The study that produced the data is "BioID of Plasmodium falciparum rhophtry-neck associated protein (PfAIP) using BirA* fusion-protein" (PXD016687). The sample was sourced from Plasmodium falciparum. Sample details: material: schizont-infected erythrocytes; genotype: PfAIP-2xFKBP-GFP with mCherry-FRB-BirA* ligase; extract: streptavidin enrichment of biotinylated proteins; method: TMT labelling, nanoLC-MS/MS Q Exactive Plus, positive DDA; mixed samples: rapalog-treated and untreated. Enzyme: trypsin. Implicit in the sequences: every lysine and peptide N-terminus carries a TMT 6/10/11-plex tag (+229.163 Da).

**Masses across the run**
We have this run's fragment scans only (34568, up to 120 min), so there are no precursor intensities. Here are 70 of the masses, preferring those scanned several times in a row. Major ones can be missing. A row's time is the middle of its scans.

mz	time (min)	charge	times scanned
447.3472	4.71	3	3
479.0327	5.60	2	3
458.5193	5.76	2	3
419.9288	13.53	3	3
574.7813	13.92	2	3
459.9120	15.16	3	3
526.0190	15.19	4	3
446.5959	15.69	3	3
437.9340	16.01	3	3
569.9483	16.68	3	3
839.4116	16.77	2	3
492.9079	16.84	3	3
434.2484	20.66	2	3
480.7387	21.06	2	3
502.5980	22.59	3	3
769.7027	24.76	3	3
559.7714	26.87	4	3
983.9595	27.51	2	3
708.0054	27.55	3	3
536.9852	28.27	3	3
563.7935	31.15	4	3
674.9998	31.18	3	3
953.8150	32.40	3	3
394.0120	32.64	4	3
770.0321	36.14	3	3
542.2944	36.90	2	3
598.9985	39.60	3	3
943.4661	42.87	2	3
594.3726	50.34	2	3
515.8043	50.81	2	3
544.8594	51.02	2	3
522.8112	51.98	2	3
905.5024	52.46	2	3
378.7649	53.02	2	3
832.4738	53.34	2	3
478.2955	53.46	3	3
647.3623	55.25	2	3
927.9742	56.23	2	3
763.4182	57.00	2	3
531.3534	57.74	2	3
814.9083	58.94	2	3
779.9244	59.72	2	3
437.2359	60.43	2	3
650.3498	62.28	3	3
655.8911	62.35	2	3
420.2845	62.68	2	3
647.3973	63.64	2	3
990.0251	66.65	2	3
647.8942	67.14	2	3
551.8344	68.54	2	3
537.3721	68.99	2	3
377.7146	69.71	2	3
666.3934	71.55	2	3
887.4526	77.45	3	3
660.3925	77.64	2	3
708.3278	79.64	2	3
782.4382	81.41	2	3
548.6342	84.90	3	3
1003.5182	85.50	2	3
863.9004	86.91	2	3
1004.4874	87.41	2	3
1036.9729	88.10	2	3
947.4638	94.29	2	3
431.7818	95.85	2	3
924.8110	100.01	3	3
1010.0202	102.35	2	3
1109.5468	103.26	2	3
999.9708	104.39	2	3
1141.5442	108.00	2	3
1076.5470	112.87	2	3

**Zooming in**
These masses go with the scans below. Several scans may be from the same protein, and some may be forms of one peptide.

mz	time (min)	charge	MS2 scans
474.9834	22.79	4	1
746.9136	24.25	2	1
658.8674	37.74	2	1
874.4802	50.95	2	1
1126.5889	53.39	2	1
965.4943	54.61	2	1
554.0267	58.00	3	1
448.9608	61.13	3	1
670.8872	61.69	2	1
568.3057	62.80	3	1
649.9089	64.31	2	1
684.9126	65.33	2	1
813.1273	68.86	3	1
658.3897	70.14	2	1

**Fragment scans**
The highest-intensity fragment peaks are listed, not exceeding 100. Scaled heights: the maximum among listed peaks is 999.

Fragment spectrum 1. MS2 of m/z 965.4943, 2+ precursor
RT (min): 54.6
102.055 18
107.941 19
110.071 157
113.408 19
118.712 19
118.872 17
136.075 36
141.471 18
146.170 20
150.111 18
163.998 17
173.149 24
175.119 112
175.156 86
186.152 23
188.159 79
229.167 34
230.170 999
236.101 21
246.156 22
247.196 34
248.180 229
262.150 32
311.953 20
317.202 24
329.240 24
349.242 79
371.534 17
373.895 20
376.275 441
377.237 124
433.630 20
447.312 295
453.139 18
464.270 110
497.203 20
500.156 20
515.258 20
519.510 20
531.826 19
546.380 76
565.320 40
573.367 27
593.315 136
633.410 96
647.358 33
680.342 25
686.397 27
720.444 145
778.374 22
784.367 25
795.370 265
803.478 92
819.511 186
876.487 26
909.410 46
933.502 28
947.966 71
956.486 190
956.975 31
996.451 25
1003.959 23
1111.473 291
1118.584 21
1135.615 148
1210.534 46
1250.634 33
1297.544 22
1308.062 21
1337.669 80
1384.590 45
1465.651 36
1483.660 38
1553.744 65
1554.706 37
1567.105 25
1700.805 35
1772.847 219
Hits:
  FSESDNSDVSSVAK | 0.99
Source protein: EF-hand calcium-binding domain-containing protein, putative (PF3D7_1463900, Q8IKJ8)
Matched peaks:
376.275	y1
447.312	y2
546.380	y3
633.410	y4
720.444	y5
819.511	y6
1135.615	y9
1250.634	y10
1337.669	y11
1553.744	y13
377.237	b1
464.270	b2
593.315	b3
680.342	b4
795.370	b5
909.410	b6
996.451	b7
1111.473	b8
1210.534	b9
1384.590	b11
1483.660	b12
1554.706	b13
1118.584	y9-NH3
1465.651	b12-H2O
349.242	a1
565.320	a3
956.486	precursor-H2O^2
956.975	precursor-NH3^2
102.055	immonium E
230.170	intact tag

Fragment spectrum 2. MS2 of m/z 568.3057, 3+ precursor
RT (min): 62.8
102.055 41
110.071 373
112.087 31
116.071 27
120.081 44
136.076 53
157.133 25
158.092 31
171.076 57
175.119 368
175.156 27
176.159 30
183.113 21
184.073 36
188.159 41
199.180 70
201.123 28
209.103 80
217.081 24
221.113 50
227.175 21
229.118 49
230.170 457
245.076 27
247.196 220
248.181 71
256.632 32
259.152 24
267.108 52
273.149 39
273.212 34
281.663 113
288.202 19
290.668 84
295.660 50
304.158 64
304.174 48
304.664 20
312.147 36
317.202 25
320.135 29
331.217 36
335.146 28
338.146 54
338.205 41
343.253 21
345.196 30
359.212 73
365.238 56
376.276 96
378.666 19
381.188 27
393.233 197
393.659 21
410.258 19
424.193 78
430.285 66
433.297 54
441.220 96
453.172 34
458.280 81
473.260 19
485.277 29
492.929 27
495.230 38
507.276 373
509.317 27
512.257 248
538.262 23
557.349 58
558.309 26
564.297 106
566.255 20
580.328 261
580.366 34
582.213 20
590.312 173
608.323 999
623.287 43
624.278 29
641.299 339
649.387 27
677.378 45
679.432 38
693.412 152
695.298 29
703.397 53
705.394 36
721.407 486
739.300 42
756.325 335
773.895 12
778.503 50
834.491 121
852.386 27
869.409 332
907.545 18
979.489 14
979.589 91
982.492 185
Hits:
  YNTIILDEAHER | 0.99
Source protein: RNA helicase (PF3D7_0917600, Q8I2X7)
Matched peaks:
175.119	y1
304.158	y2
441.220	y3
221.113	y3^2
512.257	y4
256.632	y4^2
641.299	y5
756.325	y6
378.666	y6^2
869.409	y7
982.492	y8
393.233	b1
507.276	b2
608.323	b3
721.407	b4
834.491	b5
158.092	y1-NH3
424.193	y3-NH3
495.230	y4-NH3
623.287	y5-H2O
624.278	y5-NH3
312.147	y5-H2O^2
739.300	y6-NH3
852.386	y7-NH3
590.312	b3-H2O
703.397	b4-H2O
365.238	a1
580.328	a3
693.412	a4
199.180	internal-II-CO
201.123	internal-LD-CO
209.103	internal-AH
217.081	internal-DE-CO
227.175	internal-II
229.118	internal-LD
245.076	internal-DE
267.108	internal-HE
320.135	internal-EAH-H2O
338.146	internal-EAH
453.172	internal-DEAH
102.055	immonium E
110.071	immonium H
112.087	immonium R-NH3
136.076	immonium Y
230.170	intact tag

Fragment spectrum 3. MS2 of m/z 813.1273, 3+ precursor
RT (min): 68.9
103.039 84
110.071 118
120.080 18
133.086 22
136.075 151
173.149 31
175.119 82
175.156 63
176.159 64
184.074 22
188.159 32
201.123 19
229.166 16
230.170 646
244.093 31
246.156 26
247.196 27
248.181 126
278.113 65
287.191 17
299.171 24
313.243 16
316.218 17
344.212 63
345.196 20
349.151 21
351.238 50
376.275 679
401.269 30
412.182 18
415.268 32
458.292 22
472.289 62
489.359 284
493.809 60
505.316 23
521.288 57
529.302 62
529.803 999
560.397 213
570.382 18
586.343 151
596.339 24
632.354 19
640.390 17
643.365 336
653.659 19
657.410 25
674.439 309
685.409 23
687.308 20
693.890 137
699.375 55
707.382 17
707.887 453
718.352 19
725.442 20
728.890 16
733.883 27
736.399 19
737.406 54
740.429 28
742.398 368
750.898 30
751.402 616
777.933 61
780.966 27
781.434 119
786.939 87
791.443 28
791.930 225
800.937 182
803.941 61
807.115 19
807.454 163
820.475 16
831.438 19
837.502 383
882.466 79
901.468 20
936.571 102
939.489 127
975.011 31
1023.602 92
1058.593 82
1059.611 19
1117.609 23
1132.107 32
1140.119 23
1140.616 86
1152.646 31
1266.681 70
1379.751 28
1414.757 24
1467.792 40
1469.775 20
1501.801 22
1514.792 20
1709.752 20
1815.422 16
Hits:
  NKQNDINESVYNAIK | 0.99
Source protein: EF-hand calcium-binding domain-containing protein, putative (PF3D7_1463900, Q8IKJ8)
Matched peaks:
376.275	y1
489.359	y2
560.397	y3
674.439	y4
837.502	y5
936.571	y6
1023.602	y7
1152.646	y8
1266.681	y9
344.212	b1
351.238	b2^2
415.268	b3^2
472.289	b4^2
1058.593	b5
529.803	b5^2
586.343	b6^2
643.365	b7^2
1414.757	b8
707.887	b8^2
1501.801	b9
751.402	b9^2
800.937	b10^2
882.466	b11^2
939.489	b12^2
975.011	b13^2
657.410	y4-NH3
820.475	y5-NH3
521.288	b5-NH3^2
699.375	b8-NH3^2
742.398	b9-H2O^2
791.930	b10-H2O^2
316.218	a1
807.115	precursor-H2O^3
807.454	precursor-NH3^3
244.093	internal-NE
278.113	internal-YN
299.171	internal-NAI
349.151	internal-YNA
136.075	immonium Y
230.170	intact tag

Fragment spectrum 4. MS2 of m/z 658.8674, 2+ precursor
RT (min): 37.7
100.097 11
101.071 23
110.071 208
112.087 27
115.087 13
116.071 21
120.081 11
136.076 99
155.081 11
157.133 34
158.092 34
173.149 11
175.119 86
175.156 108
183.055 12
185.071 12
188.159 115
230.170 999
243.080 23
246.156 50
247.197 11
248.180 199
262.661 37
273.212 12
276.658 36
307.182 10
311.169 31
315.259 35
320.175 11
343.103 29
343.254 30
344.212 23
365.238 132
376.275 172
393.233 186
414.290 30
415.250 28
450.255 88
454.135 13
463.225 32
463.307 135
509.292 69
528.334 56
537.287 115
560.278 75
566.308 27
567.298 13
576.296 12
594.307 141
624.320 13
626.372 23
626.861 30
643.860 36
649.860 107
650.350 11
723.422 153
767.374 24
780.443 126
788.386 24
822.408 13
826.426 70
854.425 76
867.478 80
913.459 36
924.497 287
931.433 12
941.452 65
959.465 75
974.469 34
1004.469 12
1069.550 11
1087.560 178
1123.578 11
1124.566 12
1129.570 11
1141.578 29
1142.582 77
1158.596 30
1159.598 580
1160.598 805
Hits:
  YGSGPYSK | 0.99
Source protein: 26S protease regulatory subunit 7, putative (PF3D7_1311500, Q8IEK3)
Matched peaks:
376.275	y1
463.307	y2
626.372	y3
723.422	y4
780.443	y5
867.478	y6
924.497	y7
393.233	b1
450.255	b2
537.287	b3
594.307	b4
854.425	b6
941.452	b7
576.296	b4-H2O
365.238	a1
509.292	a3
826.426	a6
913.459	a7
649.860	precursor-H2O^2
650.350	precursor-NH3^2
136.076	immonium Y
230.170	intact tag

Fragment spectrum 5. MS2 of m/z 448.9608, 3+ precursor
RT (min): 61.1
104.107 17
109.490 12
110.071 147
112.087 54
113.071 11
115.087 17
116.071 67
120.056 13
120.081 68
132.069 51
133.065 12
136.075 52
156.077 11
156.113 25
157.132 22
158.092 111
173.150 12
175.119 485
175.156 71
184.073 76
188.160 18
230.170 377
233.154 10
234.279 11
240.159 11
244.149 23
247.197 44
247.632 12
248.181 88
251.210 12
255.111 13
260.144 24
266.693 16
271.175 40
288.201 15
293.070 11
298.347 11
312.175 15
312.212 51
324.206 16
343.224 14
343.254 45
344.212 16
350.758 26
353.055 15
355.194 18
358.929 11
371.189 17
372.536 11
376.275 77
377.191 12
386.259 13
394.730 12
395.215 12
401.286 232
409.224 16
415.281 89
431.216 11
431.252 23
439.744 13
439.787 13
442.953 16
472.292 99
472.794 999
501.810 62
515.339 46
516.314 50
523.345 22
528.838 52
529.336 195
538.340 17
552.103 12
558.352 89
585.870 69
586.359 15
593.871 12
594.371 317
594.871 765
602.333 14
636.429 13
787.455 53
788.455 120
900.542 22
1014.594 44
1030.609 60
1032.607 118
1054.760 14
Hits:
  IKEDIIR | 0.50
  IKEDILR | 0.50
Source protein: Uncharacterized protein (PF3D7_1016000, Q8IJN6)
Matched peaks for the leading candidate:
175.119	y1
288.201	y2
401.286	y3
516.314	y4
501.810	y6^2
343.254	b1
350.758	b2^2
415.281	b3^2
472.794	b4^2
529.336	b5^2
158.092	y1-NH3
271.175	y2-NH3
442.953	precursor-H2O^3
602.333	internal-KED
112.087	immonium R-NH3
230.170	intact tag

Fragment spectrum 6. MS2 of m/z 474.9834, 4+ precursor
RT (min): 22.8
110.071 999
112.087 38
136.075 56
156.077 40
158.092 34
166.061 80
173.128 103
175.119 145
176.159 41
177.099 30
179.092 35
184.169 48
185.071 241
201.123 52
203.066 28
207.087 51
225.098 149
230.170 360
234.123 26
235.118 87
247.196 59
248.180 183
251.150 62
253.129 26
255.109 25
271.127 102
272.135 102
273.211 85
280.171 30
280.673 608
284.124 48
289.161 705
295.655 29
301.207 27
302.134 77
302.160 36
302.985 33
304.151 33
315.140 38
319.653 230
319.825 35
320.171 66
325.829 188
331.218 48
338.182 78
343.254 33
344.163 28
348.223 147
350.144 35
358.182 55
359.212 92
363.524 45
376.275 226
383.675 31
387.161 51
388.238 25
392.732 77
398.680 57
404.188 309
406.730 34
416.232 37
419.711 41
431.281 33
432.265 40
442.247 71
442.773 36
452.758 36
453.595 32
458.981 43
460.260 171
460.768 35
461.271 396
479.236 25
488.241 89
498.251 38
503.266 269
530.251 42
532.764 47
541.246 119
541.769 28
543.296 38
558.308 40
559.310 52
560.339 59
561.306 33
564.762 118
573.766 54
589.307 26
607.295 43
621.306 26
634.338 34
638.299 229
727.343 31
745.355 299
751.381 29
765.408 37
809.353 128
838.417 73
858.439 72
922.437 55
Hits:
  ETM(ox)SDIHSIPHN(deam)NR | 0.99
Source protein: HP12 protein homolog, putative (PF3D7_1432800, Q8ILD4)
Matched peaks:
175.119	y1
289.161	y2
404.188	y3
541.246	y4
271.127	y4^2
638.299	y5
319.653	y5^2
751.381	y6
838.417	y7
419.711	y7^2
488.241	y8^2
325.829	y8^3
363.524	y9^3
359.212	b1
460.260	b2
607.295	b3
809.353	b5
922.437	b6
530.251	b7^2
573.766	b8^2
158.092	y1-NH3
272.135	y2-NH3
387.161	y3-NH3
479.236	y8-H2O^2
442.247	b2-H2O
543.296	b3-CH4SO
745.355	b5-CH4SO
858.439	b6-CH4SO
564.762	b8-H2O^2
621.306	b9-H2O^2
331.218	a1
432.265	a2
458.981	precursor-CH4SO^4
173.128	internal-SI-CO
201.123	internal-SI
203.066	internal-SD
207.087	internal-HS-H2O
225.098	internal-HS
235.118	internal-PH
251.150	internal-IH
320.171	internal-IHS-H2O
338.182	internal-IHS
350.144	internal-PHN(deam)
110.071	immonium H
112.087	immonium R-NH3
230.170	intact tag

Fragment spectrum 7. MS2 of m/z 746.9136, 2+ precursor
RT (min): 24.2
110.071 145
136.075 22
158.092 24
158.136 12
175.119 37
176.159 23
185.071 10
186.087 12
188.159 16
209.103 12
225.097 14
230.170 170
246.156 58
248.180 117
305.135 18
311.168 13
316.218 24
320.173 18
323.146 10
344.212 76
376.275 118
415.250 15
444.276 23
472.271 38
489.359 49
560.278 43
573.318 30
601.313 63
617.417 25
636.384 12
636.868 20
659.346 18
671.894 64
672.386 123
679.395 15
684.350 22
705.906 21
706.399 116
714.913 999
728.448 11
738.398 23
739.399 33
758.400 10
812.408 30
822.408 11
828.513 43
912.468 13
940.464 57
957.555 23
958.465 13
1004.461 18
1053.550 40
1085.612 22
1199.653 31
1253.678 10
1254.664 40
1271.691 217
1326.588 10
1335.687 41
Hits:
  NQEM(ox)QQIK | 0.85
  another sequence or form | 0.15
Source protein: HP12 protein homolog, putative (PF3D7_1432800, Q8ILD4)
Matched peaks:
376.275	y1
489.359	y2
617.417	y3
344.212	b1
472.271	b2
601.313	b3
1004.461	b6
728.448	y4-NH3
828.513	y5-CH4SO
957.555	y6-CH4SO
1085.612	y7-CH4SO
684.350	b4-CH4SO
812.408	b5-CH4SO
940.464	b6-CH4SO
1053.550	b7-CH4SO
316.218	a1
444.276	a2
573.318	a3
714.913	precursor-CH4SO^2
738.398	precursor-NH3^2
230.170	intact tag

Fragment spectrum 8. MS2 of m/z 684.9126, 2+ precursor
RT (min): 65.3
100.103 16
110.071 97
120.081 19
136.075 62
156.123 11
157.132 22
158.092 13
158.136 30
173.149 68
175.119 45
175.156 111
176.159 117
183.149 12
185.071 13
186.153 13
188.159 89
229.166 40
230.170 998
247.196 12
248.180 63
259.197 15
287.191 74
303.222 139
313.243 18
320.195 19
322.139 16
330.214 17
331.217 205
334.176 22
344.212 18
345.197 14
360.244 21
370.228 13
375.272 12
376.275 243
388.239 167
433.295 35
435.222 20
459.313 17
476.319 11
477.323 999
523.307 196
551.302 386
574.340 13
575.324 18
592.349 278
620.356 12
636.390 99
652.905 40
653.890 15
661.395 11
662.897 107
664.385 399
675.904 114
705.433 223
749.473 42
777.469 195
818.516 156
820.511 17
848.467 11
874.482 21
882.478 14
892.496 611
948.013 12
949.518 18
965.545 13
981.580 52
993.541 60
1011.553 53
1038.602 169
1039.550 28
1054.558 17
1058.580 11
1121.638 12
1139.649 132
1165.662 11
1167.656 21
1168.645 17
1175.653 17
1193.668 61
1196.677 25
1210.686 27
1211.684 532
Hits:
  TGYLIDTK | 0.99
Source protein: EF-hand calcium-binding domain-containing protein, putative (PF3D7_1463900, Q8IKJ8)
Matched peaks:
376.275	y1
477.323	y2
592.349	y3
705.433	y4
818.516	y5
981.580	y6
1038.602	y7
331.217	b1
388.239	b2
551.302	b3
664.385	b4
777.469	b5
892.496	b6
993.541	b7
459.313	y2-H2O
574.340	y3-H2O
575.324	y3-NH3
344.212	y4-H2O^2
370.228	b2-H2O
874.482	b6-H2O
303.222	a1
360.244	a2
523.307	a3
636.390	a4
749.473	a5
965.545	a7
675.904	precursor-H2O^2
334.176	internal-GYL
136.075	immonium Y
230.170	intact tag

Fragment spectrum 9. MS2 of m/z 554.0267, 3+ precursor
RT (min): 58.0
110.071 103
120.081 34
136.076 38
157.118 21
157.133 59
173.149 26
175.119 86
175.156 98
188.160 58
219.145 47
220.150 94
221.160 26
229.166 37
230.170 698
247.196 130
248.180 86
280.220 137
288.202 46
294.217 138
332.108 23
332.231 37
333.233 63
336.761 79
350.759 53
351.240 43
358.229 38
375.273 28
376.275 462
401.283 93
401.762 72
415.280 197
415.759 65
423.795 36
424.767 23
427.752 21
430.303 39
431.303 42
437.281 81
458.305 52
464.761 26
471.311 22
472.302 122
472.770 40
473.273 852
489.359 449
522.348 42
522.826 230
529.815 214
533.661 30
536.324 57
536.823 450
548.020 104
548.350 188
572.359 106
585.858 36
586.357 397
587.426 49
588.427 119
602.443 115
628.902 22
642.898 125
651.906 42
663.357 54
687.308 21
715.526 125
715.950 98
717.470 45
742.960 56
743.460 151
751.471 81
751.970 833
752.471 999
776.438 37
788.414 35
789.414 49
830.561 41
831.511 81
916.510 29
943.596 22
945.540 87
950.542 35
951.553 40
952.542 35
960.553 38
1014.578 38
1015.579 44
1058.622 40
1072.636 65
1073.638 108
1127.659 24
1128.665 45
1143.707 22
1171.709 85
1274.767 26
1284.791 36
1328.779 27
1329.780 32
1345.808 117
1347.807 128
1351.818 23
Hits:
  KLENEVLK | 0.99
Source protein: Aminopeptidase N (M1AAP, O96935)
Matched peaks:
376.275	y1
489.359	y2
588.427	y3
717.470	y4
831.511	y5
960.553	y6
1073.638	y7
587.426	b1
294.217	b1^2
350.759	b2^2
415.280	b3^2
943.596	b4
472.302	b4^2
1072.636	b5
536.823	b5^2
1171.709	b6
586.357	b6^2
1284.791	b7
642.898	b7^2
1143.707	a6
548.020	precursor-H2O^3
548.350	precursor-NH3^3
230.170	intact tag

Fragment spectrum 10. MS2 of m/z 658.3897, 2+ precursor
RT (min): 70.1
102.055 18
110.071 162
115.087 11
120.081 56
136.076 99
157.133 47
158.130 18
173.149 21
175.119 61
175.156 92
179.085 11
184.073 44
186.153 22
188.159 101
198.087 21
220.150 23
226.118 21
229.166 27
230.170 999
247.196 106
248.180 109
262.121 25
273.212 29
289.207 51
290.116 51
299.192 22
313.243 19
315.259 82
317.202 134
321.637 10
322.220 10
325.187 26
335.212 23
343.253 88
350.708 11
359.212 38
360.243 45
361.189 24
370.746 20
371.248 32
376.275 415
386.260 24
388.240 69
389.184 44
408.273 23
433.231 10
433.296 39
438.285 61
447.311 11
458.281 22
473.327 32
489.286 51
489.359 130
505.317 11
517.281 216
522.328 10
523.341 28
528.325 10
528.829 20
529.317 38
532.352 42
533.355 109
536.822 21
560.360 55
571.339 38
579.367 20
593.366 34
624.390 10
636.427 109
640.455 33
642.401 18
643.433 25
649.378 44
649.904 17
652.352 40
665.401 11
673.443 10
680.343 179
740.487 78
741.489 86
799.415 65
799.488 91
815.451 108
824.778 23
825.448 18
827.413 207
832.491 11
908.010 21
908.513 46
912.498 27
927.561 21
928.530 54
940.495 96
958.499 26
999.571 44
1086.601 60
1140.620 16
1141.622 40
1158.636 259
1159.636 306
Hits:
  SAEYFIK | 0.99
Source protein: EF-hand calcium-binding domain-containing protein, putative (PF3D7_1463900, Q8IKJ8)
Matched peaks:
376.275	y1
489.359	y2
636.427	y3
799.488	y4
928.530	y5
999.571	y6
317.202	b1
388.240	b2
517.281	b3
680.343	b4
827.413	b5
940.495	b6
289.207	a1
360.243	a2
489.286	a3
652.352	a4
799.415	a5
912.498	a6
649.378	precursor-H2O^2
102.055	immonium E
120.081	immonium F
136.076	immonium Y
230.170	intact tag

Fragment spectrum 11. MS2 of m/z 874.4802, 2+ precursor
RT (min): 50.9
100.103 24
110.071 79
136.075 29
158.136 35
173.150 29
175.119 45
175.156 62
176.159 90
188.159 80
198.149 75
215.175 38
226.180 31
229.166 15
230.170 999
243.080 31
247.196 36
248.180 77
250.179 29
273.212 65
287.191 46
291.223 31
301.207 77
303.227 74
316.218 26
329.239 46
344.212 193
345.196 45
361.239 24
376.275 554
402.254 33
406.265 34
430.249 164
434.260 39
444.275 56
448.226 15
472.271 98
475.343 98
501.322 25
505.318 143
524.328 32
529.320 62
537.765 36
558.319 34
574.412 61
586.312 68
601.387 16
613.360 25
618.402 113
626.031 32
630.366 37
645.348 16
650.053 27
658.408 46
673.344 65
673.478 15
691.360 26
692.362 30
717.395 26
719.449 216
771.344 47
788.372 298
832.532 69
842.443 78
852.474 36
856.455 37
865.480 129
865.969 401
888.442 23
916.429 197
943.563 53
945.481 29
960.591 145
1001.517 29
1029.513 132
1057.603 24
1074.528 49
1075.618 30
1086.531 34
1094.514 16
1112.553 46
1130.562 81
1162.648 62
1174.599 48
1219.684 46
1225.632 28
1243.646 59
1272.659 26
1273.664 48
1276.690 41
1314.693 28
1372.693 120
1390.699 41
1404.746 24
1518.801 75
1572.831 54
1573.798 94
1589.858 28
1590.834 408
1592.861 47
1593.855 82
Hits:
  NQNSDQITLEK | 0.99
Source protein: HP12 protein homolog, putative (PF3D7_1432800, Q8ILD4)
Matched peaks:
376.275	y1
505.318	y2
618.402	y3
719.449	y4
832.532	y5
960.591	y6
1075.618	y7
1162.648	y8
1276.690	y9
1404.746	y10
344.212	b1
472.271	b2
586.312	b3
673.344	b4
788.372	b5
916.429	b6
1029.513	b7
1130.562	b8
1243.646	b9
1372.693	b10
943.563	y6-NH3
1057.603	y7-H2O
771.344	b5-NH3
1112.553	b8-H2O
1225.632	b9-H2O
316.218	a1
444.275	a2
558.319	a3
645.348	a4
1001.517	a7
865.480	precursor-H2O^2
865.969	precursor-NH3^2
230.170	intact tag

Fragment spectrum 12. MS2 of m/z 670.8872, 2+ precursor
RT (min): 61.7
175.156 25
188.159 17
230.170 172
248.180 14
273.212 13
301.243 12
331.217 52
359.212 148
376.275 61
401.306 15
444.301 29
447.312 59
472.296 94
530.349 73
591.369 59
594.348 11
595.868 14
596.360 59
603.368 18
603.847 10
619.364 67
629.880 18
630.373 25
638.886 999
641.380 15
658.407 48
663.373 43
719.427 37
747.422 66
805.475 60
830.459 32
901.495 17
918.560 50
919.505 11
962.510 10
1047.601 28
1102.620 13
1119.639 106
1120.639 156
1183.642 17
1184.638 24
Hits:
  ELFQM(ox)AK | 0.99
Source protein: 26S protease regulatory subunit 7, putative (PF3D7_1311500, Q8IEK3)
Matched peaks:
376.275	y1
447.312	y2
594.348	y3
359.212	b1
472.296	b2
619.364	b3
747.422	b4
530.349	y3-CH4SO
658.407	y4-CH4SO
805.475	y5-CH4SO
918.560	y6-CH4SO
830.459	b5-CH4SO
901.495	b6-CH4SO
331.217	a1
444.301	a2
591.369	a3
719.427	a4
638.886	precursor-CH4SO^2
230.170	intact tag

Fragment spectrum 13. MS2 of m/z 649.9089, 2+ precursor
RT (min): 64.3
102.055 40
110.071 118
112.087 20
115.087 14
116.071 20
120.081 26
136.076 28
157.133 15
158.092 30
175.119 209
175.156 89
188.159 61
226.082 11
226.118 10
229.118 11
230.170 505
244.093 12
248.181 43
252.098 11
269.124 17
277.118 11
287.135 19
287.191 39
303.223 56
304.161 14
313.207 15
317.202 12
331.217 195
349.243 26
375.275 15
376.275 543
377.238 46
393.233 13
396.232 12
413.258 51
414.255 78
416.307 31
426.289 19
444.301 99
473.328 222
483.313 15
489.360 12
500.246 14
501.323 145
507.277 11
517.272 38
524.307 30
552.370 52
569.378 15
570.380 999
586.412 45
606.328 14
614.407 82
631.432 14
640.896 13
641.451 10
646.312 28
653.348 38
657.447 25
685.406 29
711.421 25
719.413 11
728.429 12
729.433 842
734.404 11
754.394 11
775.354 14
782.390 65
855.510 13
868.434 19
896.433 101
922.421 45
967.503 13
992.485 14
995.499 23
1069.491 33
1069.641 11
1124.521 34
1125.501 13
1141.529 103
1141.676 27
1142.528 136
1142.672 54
Hits:
  TLGIDPPK | 0.99
Source protein: 26S protease regulatory subunit 7, putative (PF3D7_1311500, Q8IEK3)
Matched peaks:
376.275	y1
473.328	y2
570.380	y3
685.406	y4
855.510	y6
331.217	b1
444.301	b2
501.323	b3
614.407	b4
729.433	b5
552.370	y3-H2O
426.289	b2-H2O
483.313	b3-H2O
711.421	b5-H2O
303.223	a1
416.307	a2
586.412	a4
640.896	precursor-H2O^2
229.118	internal-ID
230.170	intact tag

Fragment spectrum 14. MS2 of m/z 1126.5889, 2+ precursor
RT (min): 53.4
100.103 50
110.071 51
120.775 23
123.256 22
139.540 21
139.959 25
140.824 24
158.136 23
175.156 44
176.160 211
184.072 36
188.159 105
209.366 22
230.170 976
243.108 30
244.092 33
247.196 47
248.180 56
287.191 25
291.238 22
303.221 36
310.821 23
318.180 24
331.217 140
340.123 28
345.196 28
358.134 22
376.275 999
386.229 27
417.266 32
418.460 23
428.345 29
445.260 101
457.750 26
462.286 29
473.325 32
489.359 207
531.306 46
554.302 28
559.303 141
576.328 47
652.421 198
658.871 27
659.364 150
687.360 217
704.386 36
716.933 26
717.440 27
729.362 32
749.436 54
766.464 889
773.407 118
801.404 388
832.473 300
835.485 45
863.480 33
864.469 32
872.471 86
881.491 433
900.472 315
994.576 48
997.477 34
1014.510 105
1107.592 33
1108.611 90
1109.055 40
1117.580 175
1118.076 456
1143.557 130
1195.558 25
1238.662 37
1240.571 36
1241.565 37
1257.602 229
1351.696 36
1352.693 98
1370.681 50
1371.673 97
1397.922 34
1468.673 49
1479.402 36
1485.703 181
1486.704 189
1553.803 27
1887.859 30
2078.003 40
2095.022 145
Hits:
  TNNQNVNENIN(deam)NYIK at M+1 | 0.90
Source protein: HP12 protein homolog, putative (PF3D7_1432800, Q8ILD4)
Matched peaks:
376.275	y1
489.359	y2
652.421	y3
766.464	y4
881.491	y5
994.576	y6
1108.611	y7
1351.696	y9
331.217	b1
445.260	b2
559.303	b3
687.360	b4
801.404	b5
900.472	b6
1014.510	b7
1143.557	b8
1257.602	b9
1370.681	b10
1485.703	b11
749.436	y4-NH3
864.469	y5-NH3
1240.571	b9-NH3
1468.673	b11-NH3
303.221	a1
417.266	a2
531.306	a3
659.364	a4
773.407	a5
872.471	a6
1117.580	precursor-NH3^2
243.108	internal-NQ
244.092	internal-NE
340.123	internal-NEN-H2O
358.134	internal-NEN
230.170	intact tag
1118.076	precursor-NH3^2 M+1
1241.565	b9-NH3 M+1
1352.693	y9 M+1
1371.673	b10 M+1
1486.704	b11 M+1

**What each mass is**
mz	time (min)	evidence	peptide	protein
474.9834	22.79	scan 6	ETM(ox)SDIHSIPHN(deam)NR	HP12 protein homolog, putative (Q8ILD4)
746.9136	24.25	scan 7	NQEM(ox)QQIK	HP12 protein homolog, putative (Q8ILD4)
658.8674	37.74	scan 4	YGSGPYSK	26S protease regulatory subunit 7, putative (Q8IEK3)
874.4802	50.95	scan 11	NQNSDQITLEK	HP12 protein homolog, putative (Q8ILD4)
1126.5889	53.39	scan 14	TNNQNVNENIN(deam)NYIK at M+1	HP12 protein homolog, putative (Q8ILD4)
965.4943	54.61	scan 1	FSESDNSDVSSVAK	EF-hand calcium-binding domain-containing protein, putative (Q8IKJ8)
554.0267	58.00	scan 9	KLENEVLK	M1AAP
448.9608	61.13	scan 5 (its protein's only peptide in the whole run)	IKEDIIR (I or L uncertain)	Uncharacterized protein (Q8IJN6) (rests on one peptide)
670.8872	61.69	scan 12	ELFQM(ox)AK	26S protease regulatory subunit 7, putative (Q8IEK3)
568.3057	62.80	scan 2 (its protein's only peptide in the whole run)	YNTIILDEAHER	RNA helicase (Q8I2X7) (rests on one peptide)
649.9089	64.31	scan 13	TLGIDPPK	26S protease regulatory subunit 7, putative (Q8IEK3)
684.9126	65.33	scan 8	TGYLIDTK	EF-hand calcium-binding domain-containing protein, putative (Q8IKJ8)
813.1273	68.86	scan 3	NKQNDINESVYNAIK	EF-hand calcium-binding domain-containing protein, putative (Q8IKJ8)
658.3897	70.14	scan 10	SAEYFIK	EF-hand calcium-binding domain-containing protein, putative (Q8IKJ8)

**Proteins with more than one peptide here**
- Scans 1, 3, 8 and 10: 4 peptides of EF-hand calcium-binding domain-containing protein, putative (PF3D7_1463900, Q8IKJ8). These scans cover residues 355-369, 576-589, 846-853 and 1045-1051 of its 1071 residues.
- Scans 4, 12 and 13: 3 peptides of 26S protease regulatory subunit 7, putative (PF3D7_1311500, Q8IEK3). These scans cover residues 23-30, 190-197 and 246-252 of its 420 residues.
- Scans 6, 7, 11 and 14: 4 peptides of HP12 protein homolog, putative (PF3D7_1432800, Q8ILD4). These scans cover residues 410-417, 538-548, 564-577 and 618-632 of its 733 residues.